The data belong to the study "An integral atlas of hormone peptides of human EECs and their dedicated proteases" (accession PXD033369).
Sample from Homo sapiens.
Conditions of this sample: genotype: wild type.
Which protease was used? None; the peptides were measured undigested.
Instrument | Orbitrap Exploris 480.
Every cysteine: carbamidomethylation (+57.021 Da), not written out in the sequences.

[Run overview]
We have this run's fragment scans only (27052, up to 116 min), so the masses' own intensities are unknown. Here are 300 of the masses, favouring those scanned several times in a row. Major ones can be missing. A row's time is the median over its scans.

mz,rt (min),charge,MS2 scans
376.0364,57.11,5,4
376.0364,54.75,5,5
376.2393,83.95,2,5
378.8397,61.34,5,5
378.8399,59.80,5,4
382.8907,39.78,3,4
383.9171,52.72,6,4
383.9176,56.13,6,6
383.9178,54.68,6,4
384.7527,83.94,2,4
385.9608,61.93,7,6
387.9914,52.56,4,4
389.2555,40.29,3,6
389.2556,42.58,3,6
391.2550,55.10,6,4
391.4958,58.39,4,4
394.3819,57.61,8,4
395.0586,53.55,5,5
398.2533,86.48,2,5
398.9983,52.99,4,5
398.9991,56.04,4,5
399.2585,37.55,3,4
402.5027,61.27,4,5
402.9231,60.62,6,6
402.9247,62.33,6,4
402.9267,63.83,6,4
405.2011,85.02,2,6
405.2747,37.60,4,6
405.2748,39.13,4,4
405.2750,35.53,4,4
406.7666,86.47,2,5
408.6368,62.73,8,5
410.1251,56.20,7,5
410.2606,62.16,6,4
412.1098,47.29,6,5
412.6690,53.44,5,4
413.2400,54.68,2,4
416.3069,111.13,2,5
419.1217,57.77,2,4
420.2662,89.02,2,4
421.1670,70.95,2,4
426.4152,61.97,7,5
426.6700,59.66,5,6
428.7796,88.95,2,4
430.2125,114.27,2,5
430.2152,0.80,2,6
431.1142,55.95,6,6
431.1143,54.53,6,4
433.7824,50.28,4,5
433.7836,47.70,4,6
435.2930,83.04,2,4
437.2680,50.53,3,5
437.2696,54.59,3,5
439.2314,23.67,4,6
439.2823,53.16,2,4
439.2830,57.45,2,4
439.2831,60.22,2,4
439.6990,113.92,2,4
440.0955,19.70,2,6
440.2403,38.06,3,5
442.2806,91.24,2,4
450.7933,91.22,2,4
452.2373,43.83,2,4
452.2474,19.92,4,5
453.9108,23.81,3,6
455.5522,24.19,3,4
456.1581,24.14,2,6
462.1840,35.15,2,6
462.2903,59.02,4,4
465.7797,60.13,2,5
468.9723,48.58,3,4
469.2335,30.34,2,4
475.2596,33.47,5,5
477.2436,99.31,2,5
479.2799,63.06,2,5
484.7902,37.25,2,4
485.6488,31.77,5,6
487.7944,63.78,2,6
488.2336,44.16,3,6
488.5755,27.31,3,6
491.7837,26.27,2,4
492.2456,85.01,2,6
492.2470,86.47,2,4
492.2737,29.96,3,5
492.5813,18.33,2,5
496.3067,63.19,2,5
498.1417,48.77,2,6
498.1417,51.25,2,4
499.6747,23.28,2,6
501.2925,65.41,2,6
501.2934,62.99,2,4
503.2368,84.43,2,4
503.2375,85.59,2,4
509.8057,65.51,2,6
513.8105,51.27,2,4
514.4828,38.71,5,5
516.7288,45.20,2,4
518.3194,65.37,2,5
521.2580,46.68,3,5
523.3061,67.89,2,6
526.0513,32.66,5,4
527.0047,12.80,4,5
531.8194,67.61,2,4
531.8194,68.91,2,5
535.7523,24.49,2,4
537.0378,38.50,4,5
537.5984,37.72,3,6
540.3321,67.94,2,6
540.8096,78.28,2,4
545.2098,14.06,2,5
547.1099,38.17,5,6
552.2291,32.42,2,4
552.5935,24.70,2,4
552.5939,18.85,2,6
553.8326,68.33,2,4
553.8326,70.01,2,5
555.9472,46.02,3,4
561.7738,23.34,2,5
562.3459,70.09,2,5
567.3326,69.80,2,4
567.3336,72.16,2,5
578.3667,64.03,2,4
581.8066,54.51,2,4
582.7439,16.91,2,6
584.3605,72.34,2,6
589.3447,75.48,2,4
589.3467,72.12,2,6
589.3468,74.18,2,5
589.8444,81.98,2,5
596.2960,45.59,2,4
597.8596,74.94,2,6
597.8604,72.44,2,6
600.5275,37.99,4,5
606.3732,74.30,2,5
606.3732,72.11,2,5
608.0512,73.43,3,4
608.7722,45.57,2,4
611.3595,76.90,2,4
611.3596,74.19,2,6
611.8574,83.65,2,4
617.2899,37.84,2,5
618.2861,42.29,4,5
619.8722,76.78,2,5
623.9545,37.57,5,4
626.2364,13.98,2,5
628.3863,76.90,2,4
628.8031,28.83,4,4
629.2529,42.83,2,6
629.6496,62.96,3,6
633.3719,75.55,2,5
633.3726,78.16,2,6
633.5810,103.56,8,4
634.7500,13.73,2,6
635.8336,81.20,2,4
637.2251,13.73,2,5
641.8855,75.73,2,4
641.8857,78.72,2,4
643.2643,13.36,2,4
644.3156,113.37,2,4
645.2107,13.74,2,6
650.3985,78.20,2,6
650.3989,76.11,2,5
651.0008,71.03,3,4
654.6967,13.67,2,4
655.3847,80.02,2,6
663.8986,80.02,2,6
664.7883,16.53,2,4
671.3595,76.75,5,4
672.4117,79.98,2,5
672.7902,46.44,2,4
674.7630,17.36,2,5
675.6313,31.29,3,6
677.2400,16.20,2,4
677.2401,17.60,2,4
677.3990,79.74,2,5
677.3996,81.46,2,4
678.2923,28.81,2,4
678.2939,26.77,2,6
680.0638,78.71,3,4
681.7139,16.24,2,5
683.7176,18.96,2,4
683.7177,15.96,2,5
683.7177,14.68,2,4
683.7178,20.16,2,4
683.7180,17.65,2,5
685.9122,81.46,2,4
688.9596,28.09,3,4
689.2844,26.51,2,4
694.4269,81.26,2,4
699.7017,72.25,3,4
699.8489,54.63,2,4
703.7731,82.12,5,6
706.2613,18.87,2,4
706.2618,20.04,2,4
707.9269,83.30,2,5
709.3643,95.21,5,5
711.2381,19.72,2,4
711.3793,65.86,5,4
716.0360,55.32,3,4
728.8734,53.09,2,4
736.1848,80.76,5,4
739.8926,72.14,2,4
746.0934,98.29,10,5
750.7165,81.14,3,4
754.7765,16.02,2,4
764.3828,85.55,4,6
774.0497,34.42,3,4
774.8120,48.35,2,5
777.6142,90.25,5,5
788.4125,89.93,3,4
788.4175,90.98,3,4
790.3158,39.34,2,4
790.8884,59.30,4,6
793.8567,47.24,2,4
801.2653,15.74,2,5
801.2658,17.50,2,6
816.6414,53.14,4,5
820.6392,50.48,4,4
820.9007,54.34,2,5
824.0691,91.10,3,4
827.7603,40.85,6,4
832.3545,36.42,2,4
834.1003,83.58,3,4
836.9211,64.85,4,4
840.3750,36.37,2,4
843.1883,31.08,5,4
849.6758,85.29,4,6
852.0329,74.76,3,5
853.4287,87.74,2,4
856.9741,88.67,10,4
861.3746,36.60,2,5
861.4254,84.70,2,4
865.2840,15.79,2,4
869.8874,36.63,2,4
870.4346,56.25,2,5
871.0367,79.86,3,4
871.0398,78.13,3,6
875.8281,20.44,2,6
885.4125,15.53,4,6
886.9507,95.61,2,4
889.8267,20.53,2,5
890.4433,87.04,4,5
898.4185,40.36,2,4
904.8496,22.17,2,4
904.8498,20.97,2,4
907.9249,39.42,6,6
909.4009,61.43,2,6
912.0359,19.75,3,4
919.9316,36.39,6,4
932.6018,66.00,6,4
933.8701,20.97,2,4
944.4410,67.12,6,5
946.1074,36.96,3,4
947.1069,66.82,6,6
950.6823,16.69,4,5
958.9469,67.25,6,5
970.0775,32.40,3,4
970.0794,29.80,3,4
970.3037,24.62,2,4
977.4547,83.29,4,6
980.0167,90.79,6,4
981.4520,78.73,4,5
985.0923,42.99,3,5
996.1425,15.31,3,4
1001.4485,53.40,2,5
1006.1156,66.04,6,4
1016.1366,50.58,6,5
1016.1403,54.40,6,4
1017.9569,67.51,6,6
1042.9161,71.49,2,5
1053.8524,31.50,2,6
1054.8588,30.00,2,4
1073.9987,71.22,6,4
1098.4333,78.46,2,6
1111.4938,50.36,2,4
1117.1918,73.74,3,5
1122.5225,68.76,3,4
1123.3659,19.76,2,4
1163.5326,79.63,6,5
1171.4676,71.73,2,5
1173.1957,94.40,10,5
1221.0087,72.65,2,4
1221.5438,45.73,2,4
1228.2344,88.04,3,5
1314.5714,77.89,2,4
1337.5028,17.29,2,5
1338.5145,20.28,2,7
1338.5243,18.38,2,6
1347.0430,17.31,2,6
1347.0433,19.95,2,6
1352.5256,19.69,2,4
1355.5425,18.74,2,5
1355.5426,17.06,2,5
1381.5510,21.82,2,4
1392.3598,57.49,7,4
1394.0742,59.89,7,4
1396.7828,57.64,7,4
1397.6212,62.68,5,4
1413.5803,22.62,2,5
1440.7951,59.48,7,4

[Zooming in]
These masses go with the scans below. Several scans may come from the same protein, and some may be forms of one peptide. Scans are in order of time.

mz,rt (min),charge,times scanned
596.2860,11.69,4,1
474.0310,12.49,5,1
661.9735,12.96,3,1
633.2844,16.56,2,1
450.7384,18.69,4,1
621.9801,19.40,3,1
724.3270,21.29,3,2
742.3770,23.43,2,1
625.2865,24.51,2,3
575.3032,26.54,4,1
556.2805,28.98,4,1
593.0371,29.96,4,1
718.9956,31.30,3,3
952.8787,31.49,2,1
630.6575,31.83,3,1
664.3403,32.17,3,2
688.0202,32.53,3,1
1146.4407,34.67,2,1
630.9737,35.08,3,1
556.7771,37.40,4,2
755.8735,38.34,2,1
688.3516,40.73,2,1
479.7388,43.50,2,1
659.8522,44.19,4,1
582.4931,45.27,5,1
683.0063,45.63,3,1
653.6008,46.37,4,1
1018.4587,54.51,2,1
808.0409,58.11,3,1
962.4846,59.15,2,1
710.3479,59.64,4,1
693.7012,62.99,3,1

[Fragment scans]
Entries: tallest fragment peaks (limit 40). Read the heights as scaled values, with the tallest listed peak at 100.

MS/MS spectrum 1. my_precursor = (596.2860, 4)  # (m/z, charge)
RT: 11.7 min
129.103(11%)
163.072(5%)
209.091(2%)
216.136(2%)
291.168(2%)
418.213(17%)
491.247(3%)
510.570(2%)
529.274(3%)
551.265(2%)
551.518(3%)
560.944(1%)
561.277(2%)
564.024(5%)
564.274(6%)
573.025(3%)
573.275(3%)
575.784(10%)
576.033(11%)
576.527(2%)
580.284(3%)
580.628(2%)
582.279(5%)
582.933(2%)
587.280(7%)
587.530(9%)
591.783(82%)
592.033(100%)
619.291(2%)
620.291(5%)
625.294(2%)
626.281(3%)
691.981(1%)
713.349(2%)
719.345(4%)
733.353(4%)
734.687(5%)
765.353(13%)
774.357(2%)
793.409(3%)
Candidate sequences:
#1 EPSSKDVM(ox)EKREDSKEAEKSG [fairly high, 90%]
Marked peaks: 163.07 = y2, 209.09 = b2-H2O, 216.14 = int SK, 291.17 = y3, 418.21 = y8++, 491.25 = y5, 529.27 = int KRED, 564.02 = y20++++, 564.27 = y20++++ isotope, 580.28 = y15+++, 591.78 = precursor-H2O++++, 592.03 = precursor-NH3++++, 620.29 = y6, 626.28 = b6-H2O, 719.35 = y19+++, 765.35 = b13-H2O++, 774.36 = b13++

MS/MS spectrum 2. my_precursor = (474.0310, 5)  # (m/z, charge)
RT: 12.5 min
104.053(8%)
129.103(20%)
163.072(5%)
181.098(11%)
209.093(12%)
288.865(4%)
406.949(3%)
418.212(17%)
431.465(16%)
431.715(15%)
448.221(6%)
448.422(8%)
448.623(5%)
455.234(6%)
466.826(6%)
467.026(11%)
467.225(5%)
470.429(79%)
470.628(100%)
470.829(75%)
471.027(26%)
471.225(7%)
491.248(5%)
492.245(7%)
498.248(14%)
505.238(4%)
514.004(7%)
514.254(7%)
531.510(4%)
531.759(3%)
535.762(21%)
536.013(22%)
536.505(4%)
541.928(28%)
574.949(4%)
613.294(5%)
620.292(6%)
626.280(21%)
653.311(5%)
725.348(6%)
Against scan 1, this peptide measures about 16.00 Da lighter. Shared peaks include scan 1's y2, y5, y6 and y8++. Shifted by that mass, divided by the ion's charge: scan 1's y15+++ to 574.95.
Candidate sequences:
#1 EPSSKDVMEKREDSKEAEKSG [fairly high, 90%]
Marked peaks: 104.05 = immonium M, 163.07 = y2, 209.09 = b2-H2O, 418.21 = y8++, 448.22 = y20^5, 448.42 = y20^5 isotope, 448.62 = y20^5 2nd isotope, 455.23 = y12+++, 470.43 = precursor-H2O^5, 470.63 = precursor-NH3^5, 470.83 = precursor-NH3^5 isotope, 471.03 = precursor-NH3^5 2nd isotope, 471.23 = precursor-NH3^5 3rd isotope, 491.25 = y5, 498.25 = y13+++, 541.93 = y14+++, 574.95 = y15+++, 613.29 = y16+++, 620.29 = y6, 626.28 = b6-H2O, 725.35 = b7-H2O

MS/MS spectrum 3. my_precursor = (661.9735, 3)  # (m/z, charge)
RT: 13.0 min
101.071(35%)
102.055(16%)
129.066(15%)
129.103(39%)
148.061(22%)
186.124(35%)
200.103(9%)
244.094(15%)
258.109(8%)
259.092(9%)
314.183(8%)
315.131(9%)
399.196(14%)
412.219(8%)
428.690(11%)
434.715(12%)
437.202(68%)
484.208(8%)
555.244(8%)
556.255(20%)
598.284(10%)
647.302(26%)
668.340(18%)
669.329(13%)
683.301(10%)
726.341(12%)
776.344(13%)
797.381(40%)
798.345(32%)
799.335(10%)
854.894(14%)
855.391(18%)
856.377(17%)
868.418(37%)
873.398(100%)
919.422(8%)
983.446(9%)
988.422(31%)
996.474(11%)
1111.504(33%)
Candidate sequences:
#1 GAGKPGAEEAQDPEGKGEQE [high, 99%]
Marked peaks: 101.07 = a2, 102.06 = immonium E, 129.07 = b2, 148.06 = y1, 186.12 = int GK, 200.10 = int AQ, 244.09 = int QD, 258.11 = y2-H2O, 259.09 = y2-NH3, 314.18 = b4, 315.13 = int AQD, 399.20 = b9++, 412.22 = int PEGK, 428.69 = y8-NH3++, 434.72 = b10++, 437.20 = y8++, 484.21 = int PGAEE, 555.24 = int PGAEEA, 556.26 = b12++, 598.28 = int PEGKGE, 647.30 = y6, 668.34 = b8, 776.34 = y7, 797.38 = b9, 854.89 = b18++, 855.39 = y8-H2O, 856.38 = y8-NH3, 868.42 = b10, 873.40 = y8, 919.42 = y18-H2O++, 988.42 = y9, 996.47 = b11, 1111.50 = b12

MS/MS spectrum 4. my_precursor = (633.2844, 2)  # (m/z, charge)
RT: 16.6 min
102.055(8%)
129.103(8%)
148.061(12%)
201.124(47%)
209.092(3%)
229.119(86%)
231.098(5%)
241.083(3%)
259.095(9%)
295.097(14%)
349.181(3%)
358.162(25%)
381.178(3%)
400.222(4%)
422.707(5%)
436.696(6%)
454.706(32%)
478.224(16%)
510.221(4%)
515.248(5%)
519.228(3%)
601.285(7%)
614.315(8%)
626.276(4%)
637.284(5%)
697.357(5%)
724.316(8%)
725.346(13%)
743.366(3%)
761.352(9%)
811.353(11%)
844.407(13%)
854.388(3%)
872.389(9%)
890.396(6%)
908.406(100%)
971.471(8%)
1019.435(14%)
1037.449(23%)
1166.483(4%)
Candidate sequences:
#1 VEEPSSKDVM(ox)E [high, 99%]
Marked peaks: 102.06 = immonium E, 148.06 = y1, 201.12 = a2, 229.12 = b2, 231.10 = y2-CH4SO, 241.08 = int EE-H2O, 259.10 = int EE, 295.10 = y2, 358.16 = b3, 400.22 = int PSSK, 422.71 = y8-CH4SO++, 454.71 = y8++, 510.22 = y9-H2O++, 515.25 = int PSSKD, 519.23 = y9++, 601.29 = precursor-CH4SO++, 614.32 = int PSSKDV, 637.28 = y5, 724.32 = y6, 811.35 = y7, 844.41 = y8-CH4SO, 854.39 = b8-H2O, 890.40 = y8-H2O, 908.41 = y8, 971.47 = b9, 1019.44 = y9-H2O, 1037.45 = y9, 1166.48 = y10

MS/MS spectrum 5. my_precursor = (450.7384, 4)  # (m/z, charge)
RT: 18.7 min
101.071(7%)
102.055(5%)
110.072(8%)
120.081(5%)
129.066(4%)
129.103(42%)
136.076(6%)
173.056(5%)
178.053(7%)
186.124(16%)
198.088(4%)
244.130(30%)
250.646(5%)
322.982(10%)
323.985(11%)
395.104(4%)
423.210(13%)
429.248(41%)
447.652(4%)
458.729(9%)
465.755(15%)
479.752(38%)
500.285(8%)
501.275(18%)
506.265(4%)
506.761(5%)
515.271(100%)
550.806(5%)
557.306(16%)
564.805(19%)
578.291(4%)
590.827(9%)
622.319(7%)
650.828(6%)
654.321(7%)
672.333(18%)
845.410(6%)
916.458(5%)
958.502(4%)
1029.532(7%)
Candidate sequences:
#1 KGESRSEALAVDGAGKPGA [high, 99%]
Marked peaks: 102.06 = immonium E, 129.07 = y2-H2O, 173.06 = int DG, 186.12 = b2, 244.13 = y3, 250.65 = y6++, 423.21 = b8++, 429.25 = y5, 479.75 = b9++, 500.29 = y6, 506.27 = b10-H2O++, 506.76 = b10-NH3++, 515.27 = b10++, 557.31 = y7, 564.81 = b11++, 622.32 = b12++, 650.83 = b13++, 654.32 = y8-H2O, 672.33 = y8, 845.41 = b8, 958.50 = b9, 1029.53 = b10

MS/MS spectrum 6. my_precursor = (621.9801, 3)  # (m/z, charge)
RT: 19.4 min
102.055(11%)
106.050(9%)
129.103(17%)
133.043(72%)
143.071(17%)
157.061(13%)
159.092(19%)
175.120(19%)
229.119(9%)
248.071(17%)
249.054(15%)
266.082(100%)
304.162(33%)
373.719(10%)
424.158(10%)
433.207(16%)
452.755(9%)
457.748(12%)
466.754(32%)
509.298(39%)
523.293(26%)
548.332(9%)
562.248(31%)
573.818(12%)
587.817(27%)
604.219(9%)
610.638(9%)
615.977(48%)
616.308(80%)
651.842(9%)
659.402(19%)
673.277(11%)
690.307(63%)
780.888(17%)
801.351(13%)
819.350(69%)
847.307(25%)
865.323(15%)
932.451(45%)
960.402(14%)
Candidate sequences:
#1 LFRGGKSGELEQEEER [high, 99%]
Marked peaks: 102.06 = immonium E, 175.12 = y1, 304.16 = y2, 373.72 = b7++, 433.21 = y3, 457.75 = b9-H2O++, 466.75 = b9++, 523.29 = b10++, 562.25 = y4, 587.82 = b11++, 615.98 = precursor-H2O+++, 616.31 = precursor-NH3+++, 651.84 = b12++, 659.40 = b6, 673.28 = y5-NH3, 690.31 = y5, 780.89 = b14++, 819.35 = y6

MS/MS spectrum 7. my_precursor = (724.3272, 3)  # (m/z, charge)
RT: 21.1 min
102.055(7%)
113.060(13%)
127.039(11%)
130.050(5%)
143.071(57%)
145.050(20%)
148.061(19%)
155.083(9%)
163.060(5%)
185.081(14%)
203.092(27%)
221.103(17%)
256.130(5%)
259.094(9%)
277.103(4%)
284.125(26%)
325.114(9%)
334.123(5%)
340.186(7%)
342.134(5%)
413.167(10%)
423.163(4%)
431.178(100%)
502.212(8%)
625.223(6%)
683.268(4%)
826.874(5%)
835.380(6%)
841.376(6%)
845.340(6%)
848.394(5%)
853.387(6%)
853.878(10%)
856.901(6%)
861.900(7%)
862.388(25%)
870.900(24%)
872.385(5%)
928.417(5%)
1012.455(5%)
Candidate sequences:
#1 LPEPM(ox)QESKAEGNNQAPGEE [fairly high, 90%]
Marked peaks: 102.06 = immonium E, 130.05 = y1-H2O, 148.06 = y1, 155.08 = int PG, 259.09 = y2-H2O, 277.10 = y2, 284.13 = int PGE, 334.12 = y3, 340.19 = b3, 413.17 = y4-H2O, 431.18 = y4, 502.21 = y5, 826.87 = b15-NH3++, 835.38 = b15++, 841.38 = b7, 861.90 = b16-H2O++, 862.39 = b16-NH3++, 870.90 = b16++, 928.42 = b8, 1012.46 = b19++

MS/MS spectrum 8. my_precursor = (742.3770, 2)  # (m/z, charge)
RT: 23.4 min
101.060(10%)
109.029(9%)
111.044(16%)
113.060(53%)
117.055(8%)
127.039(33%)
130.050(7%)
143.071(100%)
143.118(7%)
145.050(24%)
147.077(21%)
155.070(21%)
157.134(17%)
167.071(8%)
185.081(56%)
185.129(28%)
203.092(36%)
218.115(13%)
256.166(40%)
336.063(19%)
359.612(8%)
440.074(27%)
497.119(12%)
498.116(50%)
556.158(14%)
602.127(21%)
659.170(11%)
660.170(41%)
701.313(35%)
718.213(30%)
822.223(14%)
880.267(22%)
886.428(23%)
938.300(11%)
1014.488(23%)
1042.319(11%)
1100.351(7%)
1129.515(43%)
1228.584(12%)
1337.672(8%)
Candidate sequences:
#1 ALAVDGAGKPGAEEAQ [high, 99%]
Marked peaks: 130.05 = y1-NH3, 147.08 = y1, 157.13 = a2, 185.13 = b2, 218.12 = y2, 256.17 = b3, 701.31 = y7, 886.43 = y9, 1014.49 = y11, 1129.52 = y12, 1228.58 = y13, 1337.67 = b15

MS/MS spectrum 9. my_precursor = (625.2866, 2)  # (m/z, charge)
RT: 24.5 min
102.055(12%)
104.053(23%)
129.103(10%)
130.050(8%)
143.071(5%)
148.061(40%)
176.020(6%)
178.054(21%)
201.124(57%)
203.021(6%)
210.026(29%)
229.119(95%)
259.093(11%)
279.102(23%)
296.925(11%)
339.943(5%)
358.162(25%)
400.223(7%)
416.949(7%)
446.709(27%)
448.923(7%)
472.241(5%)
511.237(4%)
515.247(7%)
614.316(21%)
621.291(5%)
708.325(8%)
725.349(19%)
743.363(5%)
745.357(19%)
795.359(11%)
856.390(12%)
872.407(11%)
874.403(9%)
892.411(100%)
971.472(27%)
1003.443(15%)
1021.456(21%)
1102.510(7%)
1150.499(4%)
Relative to scan 4, this peptide measures about 16.00 Da lighter. Recurring here: that scan's b2, b3, b9 and y1. Moved by the same mass: that scan's y2 to 279.10, y5 to 621.29, y6 to 708.33, y7 to 795.36, y8 to 892.41.
Candidate sequences:
#1 VEEPSSKDVME [high, 99%]
Marked peaks: 102.06 = immonium E, 104.05 = immonium M, 130.05 = y1-H2O, 148.06 = y1, 201.12 = a2, 229.12 = b2, 259.09 = int EE, 279.10 = y2, 358.16 = b3, 400.22 = int PSSK, 446.71 = y8++, 515.25 = int PSSKD, 614.32 = int PSSKDV, 621.29 = y5, 708.33 = y6, 795.36 = y7, 872.41 = b8, 874.40 = y8-H2O, 892.41 = y8, 971.47 = b9, 1003.44 = y9-H2O, 1021.46 = y9, 1102.51 = b10, 1150.50 = y10

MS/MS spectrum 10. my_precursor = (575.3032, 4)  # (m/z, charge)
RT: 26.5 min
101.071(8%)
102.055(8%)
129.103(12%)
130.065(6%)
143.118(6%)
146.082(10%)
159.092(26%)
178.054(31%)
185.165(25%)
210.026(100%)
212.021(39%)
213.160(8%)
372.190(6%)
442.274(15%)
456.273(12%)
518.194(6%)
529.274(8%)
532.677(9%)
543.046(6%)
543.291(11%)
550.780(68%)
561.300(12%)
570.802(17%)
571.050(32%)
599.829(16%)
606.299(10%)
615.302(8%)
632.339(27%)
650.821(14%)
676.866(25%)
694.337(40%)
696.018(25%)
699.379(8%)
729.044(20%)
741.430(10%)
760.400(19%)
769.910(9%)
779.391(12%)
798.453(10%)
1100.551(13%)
Candidate sequences:
#1 LVDREKGLSAEPGWQAKREE [high, 99%]
Marked peaks: 101.07 = immonium Q, 102.06 = immonium E, 159.09 = immonium W, 185.17 = a2, 213.16 = b2, 372.19 = y6-NH3++, 456.27 = b8++, 529.27 = int DREK, 543.29 = y4-H2O, 550.78 = y9++, 561.30 = y4, 570.80 = precursor-H2O++++, 571.05 = precursor-NH3++++, 599.83 = b11++, 606.30 = y10-H2O++, 615.30 = y10++, 632.34 = y5, 650.82 = y11++, 676.87 = b13++, 694.34 = y12++, 696.02 = y18+++, 729.04 = y19+++, 741.43 = b6, 760.40 = y6, 769.91 = b14++, 779.39 = y14++, 798.45 = b7, 1100.55 = y9

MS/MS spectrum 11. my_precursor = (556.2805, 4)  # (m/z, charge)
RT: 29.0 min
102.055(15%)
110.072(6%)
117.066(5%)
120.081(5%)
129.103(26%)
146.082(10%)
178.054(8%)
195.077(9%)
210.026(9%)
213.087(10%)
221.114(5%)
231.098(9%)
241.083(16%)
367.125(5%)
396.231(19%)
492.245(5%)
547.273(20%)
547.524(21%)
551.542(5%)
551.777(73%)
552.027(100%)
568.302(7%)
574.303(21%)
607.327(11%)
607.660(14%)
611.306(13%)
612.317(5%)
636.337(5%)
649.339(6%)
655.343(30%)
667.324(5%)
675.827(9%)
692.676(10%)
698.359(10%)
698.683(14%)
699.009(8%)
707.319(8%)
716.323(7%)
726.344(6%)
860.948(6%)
Candidate sequences:
#1 EEERLSKEWEDSKRWSK [fairly high, 90%]
Marked peaks: 102.06 = a1, 129.10 = y1-H2O, 231.10 = a2, 241.08 = b2-H2O, 396.23 = y6++, 492.25 = b8-H2O++, 551.78 = precursor-H2O++++, 552.03 = precursor-NH3++++, 611.31 = y9++, 612.32 = y14+++, 655.34 = y15+++, 667.32 = y10-NH3++, 675.83 = y10++, 692.68 = b16+++, 698.36 = y16+++, 707.32 = b11-H2O++, 716.32 = b11++, 726.34 = b6-H2O

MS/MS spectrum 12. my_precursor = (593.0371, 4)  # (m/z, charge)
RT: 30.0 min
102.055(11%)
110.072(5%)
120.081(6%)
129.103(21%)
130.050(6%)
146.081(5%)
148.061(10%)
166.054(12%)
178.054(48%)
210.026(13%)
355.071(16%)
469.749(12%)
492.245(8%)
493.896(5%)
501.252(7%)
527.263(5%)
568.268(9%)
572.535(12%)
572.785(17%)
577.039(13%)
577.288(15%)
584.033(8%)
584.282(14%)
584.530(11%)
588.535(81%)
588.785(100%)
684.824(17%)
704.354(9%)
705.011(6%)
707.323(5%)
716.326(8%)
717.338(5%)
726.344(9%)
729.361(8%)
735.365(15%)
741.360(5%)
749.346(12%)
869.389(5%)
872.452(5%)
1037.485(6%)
Compared with scan 11, the neutral mass is about 147.03 Da heavier. Shared peaks include that scan's b11++. Shifted by that mass, divided by the ion's charge: that scan's y6++ to 469.75 (y7++ here), y9++ to 684.82 (y10++ here), y10++ to 749.35 (y11++ here), y15+++ to 704.35 (y16+++ here).
Candidate sequences:
#1 EEERLSKEWEDSKRWSKM(ox) [fairly high, 90%]
Marked peaks: 102.06 = a1, 166.05 = y1, 469.75 = y7++, 492.25 = b8-H2O++, 501.25 = b8++, 527.26 = y8++, 577.04 = precursor-CH4SO++++, 577.29 = precursor-CH4SO++++ isotope, 588.54 = precursor-H2O++++, 588.79 = precursor-NH3++++, 684.82 = y10++, 704.35 = y16+++, 707.32 = b11-H2O++, 716.33 = b11++, 726.34 = b6-H2O, 735.37 = b17+++, 749.35 = y11++, 872.45 = b7

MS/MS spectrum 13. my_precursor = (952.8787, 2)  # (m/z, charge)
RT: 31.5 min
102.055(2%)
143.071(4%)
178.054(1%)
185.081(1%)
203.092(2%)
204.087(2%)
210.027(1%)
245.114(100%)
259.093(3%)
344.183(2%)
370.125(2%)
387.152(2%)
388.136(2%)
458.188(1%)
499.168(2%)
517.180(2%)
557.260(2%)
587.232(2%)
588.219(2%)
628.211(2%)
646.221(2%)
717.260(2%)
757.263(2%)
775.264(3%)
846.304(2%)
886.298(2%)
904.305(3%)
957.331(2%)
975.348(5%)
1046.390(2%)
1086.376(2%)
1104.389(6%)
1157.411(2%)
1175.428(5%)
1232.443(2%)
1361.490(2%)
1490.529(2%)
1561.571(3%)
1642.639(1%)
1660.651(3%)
Candidate sequences:
#1 EEEEEEEAEAGEEAVPE [high, 99%]
Marked peaks: 102.06 = a1, 245.11 = y2, 259.09 = b2, 344.18 = y3, 370.13 = b3-H2O, 387.15 = int EAGE, 388.14 = b3, 499.17 = b4-H2O, 517.18 = b4, 628.21 = b5-H2O, 646.22 = b5, 757.26 = b6-H2O, 775.26 = b6, 886.30 = b7-H2O, 904.31 = b7, 957.33 = b8-H2O, 975.35 = b8, 1086.38 = b9-H2O, 1104.39 = b9, 1157.41 = b10-H2O, 1175.43 = b10, 1232.44 = b11, 1361.49 = b12, 1490.53 = b13, 1561.57 = b14, 1642.64 = b15-H2O, 1660.65 = b15

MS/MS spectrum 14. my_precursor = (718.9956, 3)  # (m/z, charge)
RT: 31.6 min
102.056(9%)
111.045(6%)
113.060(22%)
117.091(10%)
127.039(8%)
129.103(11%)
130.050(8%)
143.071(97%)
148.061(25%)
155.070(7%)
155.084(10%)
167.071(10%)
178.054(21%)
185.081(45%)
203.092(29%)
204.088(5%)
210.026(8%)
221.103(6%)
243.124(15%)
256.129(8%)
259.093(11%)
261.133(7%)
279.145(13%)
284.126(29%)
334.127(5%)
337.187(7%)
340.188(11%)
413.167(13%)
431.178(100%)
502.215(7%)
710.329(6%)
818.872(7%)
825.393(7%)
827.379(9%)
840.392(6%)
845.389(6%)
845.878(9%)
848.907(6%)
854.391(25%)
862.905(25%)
Relative to scan 7, this peptide measures about 15.99 Da lighter. Recurring here: scan 7's b3, y1, y3, y4 and y5. Shifted by that mass, divided by the ion's charge: scan 7's b7 to 825.39, b15++ to 827.38, b16++ to 862.91.
Candidate sequences:
#1 LPEPMQESKAEGNNQAPGEE [fairly high, 90%]
Marked peaks: 102.06 = immonium E, 130.05 = y1-H2O, 148.06 = y1, 259.09 = y2-H2O, 284.13 = int PGE, 334.13 = y3, 340.19 = b3, 413.17 = y4-H2O, 431.18 = y4, 502.22 = y5, 818.87 = b15-NH3++, 825.39 = b7, 827.38 = b15++, 854.39 = b16-NH3++, 862.91 = b16++

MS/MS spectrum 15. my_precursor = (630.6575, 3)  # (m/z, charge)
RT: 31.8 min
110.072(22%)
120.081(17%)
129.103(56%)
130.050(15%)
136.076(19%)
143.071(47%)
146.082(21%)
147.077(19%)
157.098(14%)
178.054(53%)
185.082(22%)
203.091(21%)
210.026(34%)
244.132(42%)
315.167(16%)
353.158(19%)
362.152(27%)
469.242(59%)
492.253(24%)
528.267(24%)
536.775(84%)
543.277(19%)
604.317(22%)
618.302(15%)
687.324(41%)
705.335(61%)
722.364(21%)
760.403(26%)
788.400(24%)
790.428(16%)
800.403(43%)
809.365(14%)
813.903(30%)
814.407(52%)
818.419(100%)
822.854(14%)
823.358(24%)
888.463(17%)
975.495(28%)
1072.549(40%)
Candidate sequences:
#1 NTHPPASLPSQKYPGPQA [high, 99%]
Marked peaks: 110.07 = immonium H, 136.08 = immonium Y, 315.17 = y3, 353.16 = b3, 469.24 = y5, 528.27 = y10-NH3++, 536.78 = y10++, 618.30 = b6, 687.32 = b7-H2O, 705.34 = b7, 760.40 = y7, 788.40 = b15++, 790.43 = a8, 800.40 = b8-H2O, 818.42 = b8, 888.46 = y8, 975.50 = y9, 1072.55 = y10

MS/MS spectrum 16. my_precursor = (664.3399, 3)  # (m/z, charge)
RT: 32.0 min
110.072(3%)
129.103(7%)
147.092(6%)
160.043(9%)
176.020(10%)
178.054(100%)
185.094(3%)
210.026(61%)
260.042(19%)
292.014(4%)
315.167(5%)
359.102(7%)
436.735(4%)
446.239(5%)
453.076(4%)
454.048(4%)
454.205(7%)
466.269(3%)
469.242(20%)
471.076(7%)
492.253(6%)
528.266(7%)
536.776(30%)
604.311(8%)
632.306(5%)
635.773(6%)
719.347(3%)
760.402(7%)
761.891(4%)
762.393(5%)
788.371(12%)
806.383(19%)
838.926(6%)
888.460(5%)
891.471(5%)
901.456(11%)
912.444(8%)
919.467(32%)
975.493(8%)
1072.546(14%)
Relative to scan 15, the neutral mass is about 101.05 Da heavier. Recurring here: that scan's y3, y5, y7, y8, y9, y10 and y10++. Shifted by that mass, divided by the ion's charge: scan 15's b3 to 454.21 (b4 here), b6 to 719.35 (b7 here), b7 to 806.38 (b8 here), b8 to 919.47 (b9 here), b15++ to 838.93 (b16++ here).
Candidate sequences:
#1 TNTHPPASLPSQKYPGPQA [high, 99%]
Marked peaks: 110.07 = immonium H, 185.09 = int PS, 315.17 = y3, 446.24 = int KYPG, 454.21 = b4, 466.27 = int PPASL, 469.24 = y5, 528.27 = y10-NH3++, 536.78 = y10++, 604.31 = int PSQKY, 632.31 = y6, 719.35 = b7, 760.40 = y7, 761.89 = b14++, 762.39 = b14++ isotope, 788.37 = b8-H2O, 806.38 = b8, 838.93 = b16++, 888.46 = y8, 891.47 = a9, 901.46 = b9-H2O, 919.47 = b9, 975.49 = y9, 1072.55 = y10

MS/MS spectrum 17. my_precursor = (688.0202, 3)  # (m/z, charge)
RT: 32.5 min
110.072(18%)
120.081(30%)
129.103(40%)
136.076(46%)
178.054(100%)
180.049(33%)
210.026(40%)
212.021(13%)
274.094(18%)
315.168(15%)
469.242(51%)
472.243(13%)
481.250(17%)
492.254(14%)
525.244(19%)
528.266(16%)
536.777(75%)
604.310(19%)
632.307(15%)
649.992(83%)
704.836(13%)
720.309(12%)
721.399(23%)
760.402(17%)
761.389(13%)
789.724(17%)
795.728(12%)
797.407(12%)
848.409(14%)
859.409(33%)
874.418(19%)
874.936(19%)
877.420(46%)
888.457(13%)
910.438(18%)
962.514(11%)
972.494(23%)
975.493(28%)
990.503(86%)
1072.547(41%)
Relative to scan 16, this peptide measures about 71.04 Da heavier. Shared peaks include that scan's y3, y5, y6, y7, y8, y9, y10 and y10++. Shifted by that mass, divided by the ion's charge: that scan's b4 to 525.24 (b5 here), b8 to 877.42 (b9 here), b9 to 990.50 (b10 here), b14++ to 797.41 (b15++ here).
Candidate sequences:
#1 ATNTHPPASLPSQKYPGPQA [fairly high, 90%]
Marked peaks: 110.07 = immonium H, 136.08 = immonium Y, 315.17 = y3, 469.24 = y5, 525.24 = b5, 528.27 = y10-NH3++, 536.78 = y10++, 604.31 = int PSQKY, 632.31 = y6, 760.40 = y7, 797.41 = b15++, 859.41 = b9-H2O, 877.42 = b9, 888.46 = y8, 962.51 = a10, 972.49 = b10-H2O, 975.49 = y9, 990.50 = b10, 1072.55 = y10

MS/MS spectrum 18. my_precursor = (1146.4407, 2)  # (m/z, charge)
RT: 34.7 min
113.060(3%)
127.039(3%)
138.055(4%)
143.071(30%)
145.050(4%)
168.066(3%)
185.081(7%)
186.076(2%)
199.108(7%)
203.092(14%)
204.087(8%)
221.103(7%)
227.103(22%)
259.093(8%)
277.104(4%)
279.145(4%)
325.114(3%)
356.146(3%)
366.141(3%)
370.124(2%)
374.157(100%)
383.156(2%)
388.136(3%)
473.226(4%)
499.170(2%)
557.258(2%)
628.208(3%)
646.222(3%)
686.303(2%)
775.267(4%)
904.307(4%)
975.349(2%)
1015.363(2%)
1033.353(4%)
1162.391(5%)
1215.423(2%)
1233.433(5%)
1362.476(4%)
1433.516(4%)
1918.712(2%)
Against scan 13, the neutral mass is about 387.12 Da heavier. The peaks in common include scan 13's b2, b3, b5, b6 and b7. Shifted by that mass: scan 13's b8 to 1362.48 (b11 here).
Candidate sequences:
#1 EEEEEEEEEAEAGEEAVPEE [high, 99%]
Marked peaks: 199.11 = int PE-CO, 227.10 = int PE, 259.09 = b2, 277.10 = y2, 356.15 = y3-H2O, 370.12 = b3-H2O, 374.16 = y3, 388.14 = b3, 473.23 = y4, 499.17 = b4-H2O, 628.21 = b5-H2O, 646.22 = b5, 775.27 = b6, 904.31 = b7, 1033.35 = b8, 1162.39 = b9, 1215.42 = b10-H2O, 1233.43 = b10, 1362.48 = b11, 1433.52 = b12, 1918.71 = b17

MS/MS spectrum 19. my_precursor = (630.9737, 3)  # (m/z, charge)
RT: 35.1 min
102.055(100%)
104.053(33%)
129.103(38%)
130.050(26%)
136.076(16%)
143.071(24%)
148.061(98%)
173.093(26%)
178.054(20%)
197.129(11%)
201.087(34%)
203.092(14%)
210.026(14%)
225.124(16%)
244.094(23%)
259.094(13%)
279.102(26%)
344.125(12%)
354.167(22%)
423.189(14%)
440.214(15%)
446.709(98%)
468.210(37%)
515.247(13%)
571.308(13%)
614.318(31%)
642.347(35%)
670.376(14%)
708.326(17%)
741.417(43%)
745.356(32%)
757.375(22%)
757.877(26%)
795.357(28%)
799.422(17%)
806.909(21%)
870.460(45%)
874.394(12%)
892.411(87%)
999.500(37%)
Relative to scan 9, the neutral mass is about 641.34 Da heavier. The peaks in common include scan 9's y1, y2, y6, y7, y8 and y8++. Shifted by that mass: that scan's b2 to 870.46 (b8 here), b3 to 999.50 (b9 here).
Candidate sequences:
#1 AELKEAVEEPSSKDVME [high, 99%]
Marked peaks: 102.06 = immonium E, 104.05 = immonium M, 130.05 = y1-H2O, 148.06 = y1, 173.09 = a2, 201.09 = b2, 259.09 = int EE, 279.10 = y2, 446.71 = y8++, 515.25 = int PSSKD, 571.31 = b5, 614.32 = int PSSKDV, 642.35 = b6, 708.33 = y6, 741.42 = b7, 757.38 = b14++, 757.88 = b14++ isotope, 795.36 = y7, 806.91 = b15++, 870.46 = b8, 874.39 = y8-H2O, 892.41 = y8, 999.50 = b9

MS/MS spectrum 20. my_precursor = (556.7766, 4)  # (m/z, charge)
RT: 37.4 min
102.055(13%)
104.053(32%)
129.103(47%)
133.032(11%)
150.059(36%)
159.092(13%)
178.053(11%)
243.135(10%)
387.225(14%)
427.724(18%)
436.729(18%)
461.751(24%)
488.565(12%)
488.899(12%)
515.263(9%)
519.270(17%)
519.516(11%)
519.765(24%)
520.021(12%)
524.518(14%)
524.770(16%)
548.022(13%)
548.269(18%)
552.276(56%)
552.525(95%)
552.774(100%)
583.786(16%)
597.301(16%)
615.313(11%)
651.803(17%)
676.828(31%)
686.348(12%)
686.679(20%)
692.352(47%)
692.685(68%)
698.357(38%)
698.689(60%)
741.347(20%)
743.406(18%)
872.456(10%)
Candidate sequences:
#1 EERLSKEWEDSKRWSKM [fairly high, 90%]
Marked peaks: 102.06 = a1, 104.05 = immonium M, 150.06 = y1, 159.09 = immonium W, 427.72 = b7-H2O++, 436.73 = b7++, 461.75 = y7++, 519.27 = y8++, 524.52 = y16++++, 524.77 = y16++++ isotope, 552.28 = precursor-H2O++++, 552.53 = precursor-NH3++++, 552.77 = precursor-NH3++++ isotope, 583.79 = y9++, 597.30 = b5-H2O, 615.31 = b5, 651.80 = b10++, 676.83 = y10++, 692.35 = b16+++, 692.69 = b16+++ isotope, 741.35 = y11++, 743.41 = b6, 872.46 = b7

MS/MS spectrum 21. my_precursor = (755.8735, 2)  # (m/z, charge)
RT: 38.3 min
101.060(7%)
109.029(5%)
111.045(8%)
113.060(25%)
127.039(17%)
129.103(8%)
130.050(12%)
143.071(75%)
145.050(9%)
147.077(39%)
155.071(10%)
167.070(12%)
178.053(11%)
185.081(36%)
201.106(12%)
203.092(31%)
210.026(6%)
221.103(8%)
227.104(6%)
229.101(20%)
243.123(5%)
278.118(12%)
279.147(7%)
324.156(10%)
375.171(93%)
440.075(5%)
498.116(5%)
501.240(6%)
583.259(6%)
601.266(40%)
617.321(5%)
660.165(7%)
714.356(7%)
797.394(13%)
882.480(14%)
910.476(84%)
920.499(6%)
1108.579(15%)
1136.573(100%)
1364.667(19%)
Candidate sequences:
#1 TDGARPQALPEPMQ [fairly high, 90%]
Marked peaks: 130.05 = y1-NH3, 147.08 = y1, 201.11 = int PM-CO, 227.10 = int PE, 229.10 = int PM, 278.12 = y2, 324.16 = int PEP, 375.17 = y3, 501.24 = b5, 583.26 = y5-H2O, 601.27 = y5, 617.32 = b12++, 714.36 = y6, 797.39 = b8, 882.48 = a9, 910.48 = b9, 1108.58 = a11, 1136.57 = b11, 1364.67 = b13

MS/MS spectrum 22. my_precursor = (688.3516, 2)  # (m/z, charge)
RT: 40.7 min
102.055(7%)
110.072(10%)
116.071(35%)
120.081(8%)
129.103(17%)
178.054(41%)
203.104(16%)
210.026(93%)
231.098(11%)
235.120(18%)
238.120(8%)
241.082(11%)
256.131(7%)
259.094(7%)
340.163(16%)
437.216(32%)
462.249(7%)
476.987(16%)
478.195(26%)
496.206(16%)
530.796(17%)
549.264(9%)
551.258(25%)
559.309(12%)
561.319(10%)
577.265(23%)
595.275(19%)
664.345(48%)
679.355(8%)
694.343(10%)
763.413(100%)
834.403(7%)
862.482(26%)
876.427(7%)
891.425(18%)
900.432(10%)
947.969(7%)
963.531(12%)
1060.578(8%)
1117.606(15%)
Candidate sequences:
#1 EEGPTVVLNPHPS [high, 99%]
Marked peaks: 102.06 = a1, 110.07 = immonium H, 203.10 = y2, 231.10 = a2, 235.12 = int PH, 238.12 = int GPT-H2O, 241.08 = b2-H2O, 256.13 = int GPT, 259.09 = b2, 340.16 = y3, 437.22 = y4, 462.25 = int LNPH, 496.21 = b5-H2O, 530.80 = y10++, 551.26 = y5, 559.31 = y11++, 595.28 = b6-H2O, 664.35 = y6, 694.34 = b7-H2O, 763.41 = y7, 862.48 = y8, 963.53 = y9, 1060.58 = y10, 1117.61 = y11

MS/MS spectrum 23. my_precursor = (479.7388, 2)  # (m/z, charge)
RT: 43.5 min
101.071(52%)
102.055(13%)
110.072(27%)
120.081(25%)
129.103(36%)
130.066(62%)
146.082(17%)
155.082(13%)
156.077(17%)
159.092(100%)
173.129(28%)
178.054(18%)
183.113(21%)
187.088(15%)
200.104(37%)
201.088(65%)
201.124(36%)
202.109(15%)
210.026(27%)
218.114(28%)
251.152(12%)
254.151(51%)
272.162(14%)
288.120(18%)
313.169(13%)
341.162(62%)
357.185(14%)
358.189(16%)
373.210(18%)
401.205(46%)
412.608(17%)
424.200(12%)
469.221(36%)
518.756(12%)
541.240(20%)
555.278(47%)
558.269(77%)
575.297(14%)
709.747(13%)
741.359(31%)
Candidate sequences:
#1 LSAEPGWQA [high, 99%]
Marked peaks: 101.07 = immonium Q, 102.06 = immonium E, 155.08 = int PG, 159.09 = immonium W, 173.13 = a2, 183.11 = b2-H2O, 200.10 = y2-H2O, 201.09 = y2-NH3, 201.12 = b2, 218.11 = y2, 254.15 = b3-H2O, 272.16 = b3, 288.12 = int SAE, 341.16 = int PGW, 373.21 = a4, 401.21 = b4, 469.22 = int PGWQ, 541.24 = y5-NH3, 555.28 = b6, 558.27 = y5, 741.36 = b7

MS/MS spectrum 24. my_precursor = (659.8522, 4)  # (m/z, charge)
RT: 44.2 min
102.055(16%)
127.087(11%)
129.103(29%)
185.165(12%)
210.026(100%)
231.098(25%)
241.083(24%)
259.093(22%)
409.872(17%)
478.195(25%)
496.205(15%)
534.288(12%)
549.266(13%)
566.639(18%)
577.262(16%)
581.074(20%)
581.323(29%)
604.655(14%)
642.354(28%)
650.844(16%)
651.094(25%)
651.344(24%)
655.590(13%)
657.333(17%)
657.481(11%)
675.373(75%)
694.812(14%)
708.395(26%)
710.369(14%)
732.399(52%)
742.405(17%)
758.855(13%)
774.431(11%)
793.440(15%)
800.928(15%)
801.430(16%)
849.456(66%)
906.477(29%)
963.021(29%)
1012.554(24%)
Candidate sequences:
#1 EEGPTVVLNPHPSLGYKEIRKGES [fairly high, 90%]
Marked peaks: 102.06 = a1, 231.10 = a2, 241.08 = b2-H2O, 259.09 = b2, 496.21 = b5-H2O, 534.29 = y14+++, 566.64 = y15+++, 581.07 = y21++++, 581.32 = y21++++ isotope, 604.66 = y16+++, 642.35 = y17+++, 655.59 = precursor-NH3++++, 675.37 = y18+++, 708.40 = y19+++, 732.40 = y13++, 774.43 = y21+++, 793.44 = y22+++, 800.93 = y14++, 801.43 = b22+++, 849.46 = y15++, 906.48 = y16++, 963.02 = y17++, 1012.55 = y18++

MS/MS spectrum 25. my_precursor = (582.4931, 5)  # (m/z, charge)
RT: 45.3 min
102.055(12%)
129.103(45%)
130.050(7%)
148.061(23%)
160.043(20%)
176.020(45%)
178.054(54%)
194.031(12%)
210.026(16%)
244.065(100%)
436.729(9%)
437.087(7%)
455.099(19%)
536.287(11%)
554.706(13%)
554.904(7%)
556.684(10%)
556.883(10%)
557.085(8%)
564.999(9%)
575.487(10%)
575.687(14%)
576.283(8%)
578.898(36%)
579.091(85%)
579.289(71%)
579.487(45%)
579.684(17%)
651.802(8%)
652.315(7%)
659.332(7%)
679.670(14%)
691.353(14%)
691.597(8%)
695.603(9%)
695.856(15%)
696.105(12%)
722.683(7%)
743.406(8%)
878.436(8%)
Compared with scan 20, this peptide measures about 684.35 Da heavier. The peaks in common include that scan's b6, b7++ and b10++.
Candidate sequences:
#1 EERLSKEWEDSKRWSKMDQLAKE [low, 60%]
#2 another sequence or form [low, 40%]
Marked peaks: 102.06 = a1, 130.05 = y1-H2O, 148.06 = y1, 436.73 = b7++, 536.29 = y13+++, 556.68 = y22^5, 556.88 = y22^5 isotope, 557.09 = y22^5 2nd isotope, 579.09 = precursor-NH3^5, 579.29 = precursor-NH3^5 isotope, 579.49 = precursor-NH3^5 2nd isotope, 579.68 = precursor-NH3^5 3rd isotope, 651.80 = b10++, 679.67 = y16+++, 722.68 = y17+++, 743.41 = b6, 878.44 = b21+++

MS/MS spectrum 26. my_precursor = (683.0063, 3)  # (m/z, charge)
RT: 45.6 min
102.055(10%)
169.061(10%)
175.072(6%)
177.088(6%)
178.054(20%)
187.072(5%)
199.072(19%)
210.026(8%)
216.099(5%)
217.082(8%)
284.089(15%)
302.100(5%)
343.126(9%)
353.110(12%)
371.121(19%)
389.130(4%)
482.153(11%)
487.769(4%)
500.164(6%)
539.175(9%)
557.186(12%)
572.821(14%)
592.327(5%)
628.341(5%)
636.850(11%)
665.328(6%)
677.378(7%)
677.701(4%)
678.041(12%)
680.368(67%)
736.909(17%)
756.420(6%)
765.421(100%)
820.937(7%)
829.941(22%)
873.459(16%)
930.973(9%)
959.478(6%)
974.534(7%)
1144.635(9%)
Candidate sequences:
#1 EGDSEGLSQGLVDREKGLSA [high, 99%]
Marked peaks: 102.06 = a1, 169.06 = b2-H2O, 177.09 = y2, 187.07 = b2, 199.07 = int SE-H2O, 216.10 = int SQ, 217.08 = int SE, 284.09 = b3-H2O, 302.10 = b3, 371.12 = b4-H2O, 389.13 = b4, 487.77 = y9++, 500.16 = b5-H2O, 557.19 = b6-H2O, 572.82 = y11++, 628.34 = y12-NH3++, 636.85 = y12++, 680.37 = y13++, 736.91 = y14++, 756.42 = y15-H2O++, 765.42 = y15++, 820.94 = y16-H2O++, 829.94 = y16++, 873.46 = y17++, 930.97 = y18++, 959.48 = y19++, 974.53 = y9, 1144.64 = y11

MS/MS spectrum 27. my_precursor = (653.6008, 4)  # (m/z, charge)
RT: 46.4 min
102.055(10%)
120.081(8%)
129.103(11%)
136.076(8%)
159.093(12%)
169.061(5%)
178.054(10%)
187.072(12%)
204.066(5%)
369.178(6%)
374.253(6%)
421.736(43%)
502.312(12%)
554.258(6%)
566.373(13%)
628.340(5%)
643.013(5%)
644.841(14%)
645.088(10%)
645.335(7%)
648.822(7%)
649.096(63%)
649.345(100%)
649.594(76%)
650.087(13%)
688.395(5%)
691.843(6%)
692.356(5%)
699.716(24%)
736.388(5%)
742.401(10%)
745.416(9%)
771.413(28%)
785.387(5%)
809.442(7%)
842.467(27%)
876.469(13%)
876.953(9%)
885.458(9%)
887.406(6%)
Candidate sequences:
#1 EGLSQGLVDREKGLSAEPGWQAKR [fairly high, 90%]
Marked peaks: 102.06 = a1, 159.09 = immonium W, 169.06 = b2-H2O, 187.07 = b2, 369.18 = b4-H2O, 374.25 = y3, 421.74 = y7++, 502.31 = y4, 554.26 = b6-H2O, 643.01 = y17+++, 649.10 = precursor-H2O++++, 649.35 = precursor-NH3++++, 649.59 = precursor-NH3++++ isotope, 688.40 = y5, 699.72 = y19+++, 742.40 = y20+++, 745.42 = y6, 771.41 = y21+++, 842.47 = y7, 876.95 = b17-NH3++, 885.46 = b17++

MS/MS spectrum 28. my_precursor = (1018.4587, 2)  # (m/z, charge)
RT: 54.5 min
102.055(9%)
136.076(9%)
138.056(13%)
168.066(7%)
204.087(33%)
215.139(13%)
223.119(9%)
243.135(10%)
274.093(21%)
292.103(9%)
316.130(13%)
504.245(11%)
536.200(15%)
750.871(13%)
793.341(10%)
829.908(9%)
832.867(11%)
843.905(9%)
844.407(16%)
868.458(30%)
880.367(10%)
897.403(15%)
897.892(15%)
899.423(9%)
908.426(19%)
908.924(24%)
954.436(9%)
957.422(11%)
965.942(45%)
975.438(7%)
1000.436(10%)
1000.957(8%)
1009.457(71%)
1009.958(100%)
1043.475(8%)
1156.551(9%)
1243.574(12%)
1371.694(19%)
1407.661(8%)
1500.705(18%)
Candidate sequences:
#1 ELEQEEERLSKEWEDS [high, 99%]
Marked peaks: 102.06 = a1, 215.14 = a2, 243.14 = b2, 316.13 = int EW, 536.20 = y4, 750.87 = b12++, 793.34 = y6, 832.87 = y13++, 843.91 = b13++, 844.41 = b13++ isotope, 880.37 = y7, 897.40 = y14++, 899.42 = b14-H2O++, 908.43 = b14++, 908.92 = b14++ isotope, 957.42 = b15-NH3++, 965.94 = b15++, 975.44 = y8-H2O, 1009.46 = precursor-H2O++, 1009.96 = precursor-NH3++, 1043.48 = b8, 1156.55 = b9, 1243.57 = b10, 1371.69 = b11, 1407.66 = y11, 1500.71 = b12

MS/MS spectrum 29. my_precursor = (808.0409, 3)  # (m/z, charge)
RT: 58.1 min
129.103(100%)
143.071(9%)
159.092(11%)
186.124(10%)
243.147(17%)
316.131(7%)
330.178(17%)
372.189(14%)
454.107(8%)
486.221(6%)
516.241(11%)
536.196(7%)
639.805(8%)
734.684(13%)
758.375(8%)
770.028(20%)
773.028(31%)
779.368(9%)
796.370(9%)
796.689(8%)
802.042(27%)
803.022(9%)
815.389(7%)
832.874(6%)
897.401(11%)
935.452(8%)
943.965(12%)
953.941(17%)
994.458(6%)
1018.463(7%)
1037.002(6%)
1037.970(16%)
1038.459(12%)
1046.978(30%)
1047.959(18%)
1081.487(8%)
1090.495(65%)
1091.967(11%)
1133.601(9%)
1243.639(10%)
Against scan 28, the neutral mass is about 386.20 Da heavier. Shared peaks include that scan's y4, y13++ and y14++. Moved by the same mass, divided by the ion's charge: scan 28's b12++ to 943.97 (b17++ here), b13++ to 1037.00 (b18++ here).
Candidate sequences:
#1 GGKSGELEQEEERLSKEWEDS [high, 99%]
Marked peaks: 159.09 = immonium W, 186.12 = int GK, 243.15 = b3, 316.13 = int EW, 330.18 = b4, 516.24 = b6, 536.20 = y4, 639.81 = y10++, 758.38 = b8, 770.03 = y19+++, 802.04 = precursor-H2O+++, 815.39 = b15++, 832.87 = y13++, 897.40 = y14++, 935.45 = b17-NH3++, 943.97 = b17++, 953.94 = y15++, 1018.46 = y16++, 1037.00 = b18++, 1037.97 = y17-H2O++, 1038.46 = y17-NH3++, 1046.98 = y17++, 1081.49 = y18-H2O++, 1090.50 = y18++

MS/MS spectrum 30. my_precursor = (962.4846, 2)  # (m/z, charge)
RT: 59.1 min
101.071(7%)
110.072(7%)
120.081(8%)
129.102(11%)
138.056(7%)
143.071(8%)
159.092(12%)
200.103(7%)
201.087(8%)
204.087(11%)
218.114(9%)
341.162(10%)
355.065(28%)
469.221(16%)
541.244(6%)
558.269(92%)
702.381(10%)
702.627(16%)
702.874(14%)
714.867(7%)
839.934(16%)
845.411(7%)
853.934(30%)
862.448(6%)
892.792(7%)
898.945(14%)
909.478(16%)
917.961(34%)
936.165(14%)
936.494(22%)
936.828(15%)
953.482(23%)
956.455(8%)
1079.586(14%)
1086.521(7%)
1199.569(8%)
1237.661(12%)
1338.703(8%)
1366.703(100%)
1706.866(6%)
Relative to scan 23, the neutral mass is about 965.49 Da heavier. Shared peaks include that scan's y2 and y5. Shifted by that mass: that scan's b3 to 1237.66 (b12 here), b4 to 1366.70 (b13 here), b7 to 1706.87 (b16 here).
Candidate sequences:
#1 (pyro)-QGLVDREKGLSAEPGWQA [fairly high, 90%]
Marked peaks: 101.07 = immonium Q, 159.09 = immonium W, 200.10 = y2-H2O, 201.09 = y2-NH3, 218.11 = y2, 341.16 = int PGW, 469.22 = int PGWQ, 541.24 = y5-NH3, 558.27 = y5, 714.87 = y13++, 845.41 = b16-NH3++, 853.93 = b16++, 909.48 = b8, 917.96 = b17++, 953.48 = precursor-H2O++, 1079.59 = b10, 1237.66 = b12, 1338.70 = a13, 1366.70 = b13, 1706.87 = b16

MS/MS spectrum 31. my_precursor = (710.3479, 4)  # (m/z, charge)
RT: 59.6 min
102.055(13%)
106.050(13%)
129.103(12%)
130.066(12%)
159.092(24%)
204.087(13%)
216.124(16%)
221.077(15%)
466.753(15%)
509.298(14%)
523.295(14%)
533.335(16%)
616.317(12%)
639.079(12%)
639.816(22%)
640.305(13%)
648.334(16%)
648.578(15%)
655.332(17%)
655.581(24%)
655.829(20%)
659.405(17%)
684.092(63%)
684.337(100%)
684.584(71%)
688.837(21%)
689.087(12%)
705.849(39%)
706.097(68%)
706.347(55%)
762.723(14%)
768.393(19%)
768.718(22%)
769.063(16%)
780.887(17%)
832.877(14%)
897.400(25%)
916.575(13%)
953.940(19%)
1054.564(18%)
Relative to scan 29, the neutral mass is about 416.26 Da heavier. The peaks in common include scan 29's y13++, y14++ and y15++. Moved by the same mass: scan 29's b3 to 659.41 (b6 here).
Candidate sequences:
#1 LFRGGKSGELEQEEERLSKEWEDS [fairly high, 90%]
Marked peaks: 102.06 = immonium E, 106.05 = y1, 159.09 = immonium W, 221.08 = y2, 466.75 = b9++, 523.30 = b10++, 659.41 = b6, 705.85 = precursor-H2O++++, 706.10 = precursor-NH3++++, 706.35 = precursor-NH3++++ isotope, 768.39 = b20+++, 780.89 = b14++, 832.88 = y13++, 897.40 = y14++, 953.94 = y15++

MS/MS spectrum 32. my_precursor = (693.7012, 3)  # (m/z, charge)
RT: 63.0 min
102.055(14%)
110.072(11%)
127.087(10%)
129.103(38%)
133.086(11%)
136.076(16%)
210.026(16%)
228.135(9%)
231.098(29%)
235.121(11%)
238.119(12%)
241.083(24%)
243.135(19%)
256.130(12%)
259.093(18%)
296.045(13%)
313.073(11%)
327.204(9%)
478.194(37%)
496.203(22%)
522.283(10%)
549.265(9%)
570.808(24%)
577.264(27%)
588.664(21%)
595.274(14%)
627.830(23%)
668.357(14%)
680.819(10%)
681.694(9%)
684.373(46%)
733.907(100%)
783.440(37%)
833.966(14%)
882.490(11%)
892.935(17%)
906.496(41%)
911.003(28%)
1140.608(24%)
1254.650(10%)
Relative to scan 24, the neutral mass is about 557.30 Da lighter. The peaks in common include scan 24's b2. Shifted by that mass, divided by the ion's charge: that scan's y14++ to 522.28 (y9++ here), y15++ to 570.81 (y10++ here), y16++ to 627.83 (y11++ here), y17++ to 684.37 (y12++ here), y18++ to 733.91 (y13++ here).
Candidate sequences:
#1 EEGPTVVLNPHPSLGYKEI [high, 99%]
Marked peaks: 102.06 = a1, 110.07 = immonium H, 136.08 = immonium Y, 228.14 = int LN, 231.10 = a2, 235.12 = int PH, 238.12 = int GPT-H2O, 241.08 = b2-H2O, 243.14 = y2-H2O, 256.13 = int GPT, 259.09 = b2, 327.20 = int VLN, 496.20 = b5-H2O, 522.28 = y9++, 570.81 = y10++, 588.66 = y16+++, 595.27 = b6-H2O, 627.83 = y11++, 684.37 = y12++, 733.91 = y13++, 783.44 = y14++, 833.97 = y15++, 882.49 = y16++, 906.50 = y8, 911.00 = y17++, 1140.61 = y10, 1254.65 = y11

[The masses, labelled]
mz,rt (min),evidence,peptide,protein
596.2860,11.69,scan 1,EPSSKDVM(ox)EKREDSKEAEKSG,CHGA
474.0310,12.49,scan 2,EPSSKDVMEKREDSKEAEKSG,CHGA
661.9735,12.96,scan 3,GAGKPGAEEAQDPEGKGEQE,CHGA
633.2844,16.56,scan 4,VEEPSSKDVM(ox)E,CHGA
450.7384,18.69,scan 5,KGESRSEALAVDGAGKPGA,CHGA
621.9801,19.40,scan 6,LFRGGKSGELEQEEER,CHGA
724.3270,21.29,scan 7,LPEPM(ox)QESKAEGNNQAPGEE,CHGA
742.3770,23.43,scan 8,ALAVDGAGKPGAEEAQ,CHGA
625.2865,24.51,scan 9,VEEPSSKDVME,CHGA
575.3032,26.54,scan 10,LVDREKGLSAEPGWQAKREE,CHGA
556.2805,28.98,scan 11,EEERLSKEWEDSKRWSK,CHGA
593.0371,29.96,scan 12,EEERLSKEWEDSKRWSKM(ox),CHGA
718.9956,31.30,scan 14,LPEPMQESKAEGNNQAPGEE,CHGA
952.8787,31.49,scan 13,EEEEEEEAEAGEEAVPE,CHGA
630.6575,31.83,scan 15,NTHPPASLPSQKYPGPQA,CHGA
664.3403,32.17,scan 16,TNTHPPASLPSQKYPGPQA,CHGA
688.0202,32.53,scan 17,ATNTHPPASLPSQKYPGPQA,CHGA
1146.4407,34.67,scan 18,EEEEEEEEEAEAGEEAVPEE,CHGA
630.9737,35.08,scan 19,AELKEAVEEPSSKDVME,CHGA
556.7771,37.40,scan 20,EERLSKEWEDSKRWSKM,CHGA
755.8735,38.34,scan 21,TDGARPQALPEPMQ,CHGA
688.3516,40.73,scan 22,EEGPTVVLNPHPS,CHGA
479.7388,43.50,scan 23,LSAEPGWQA,CHGA
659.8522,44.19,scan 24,EEGPTVVLNPHPSLGYKEIRKGES,CHGA
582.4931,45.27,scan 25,EERLSKEWEDSKRWSKMDQLAKE (uncertain),"CHGA, if the peptide is right"
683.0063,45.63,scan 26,EGDSEGLSQGLVDREKGLSA,CHGA
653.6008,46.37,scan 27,EGLSQGLVDREKGLSAEPGWQAKR,CHGA
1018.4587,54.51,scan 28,ELEQEEERLSKEWEDS,CHGA
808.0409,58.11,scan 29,GGKSGELEQEEERLSKEWEDS,CHGA
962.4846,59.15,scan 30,(pyro)-QGLVDREKGLSAEPGWQA,CHGA
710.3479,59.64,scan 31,LFRGGKSGELEQEEERLSKEWEDS,CHGA
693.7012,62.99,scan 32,EEGPTVVLNPHPSLGYKEI,CHGA

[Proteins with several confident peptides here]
- Scans 1, 2, 3, 4, 5, 6, 7, 8, 9, 10, 11, 12, 13, 14, 15, 16, 17, 18, 19, 20, 21, 22, 23, 24, 26, 27, 28, 29, 30, 31 and 32: 28 peptides of Chromogranin-A (CHGA, P10645). These scans cover residues 115-143, 146-173, 180-298 and 316-345 of its 457 residues. Scan 25 may belong here too.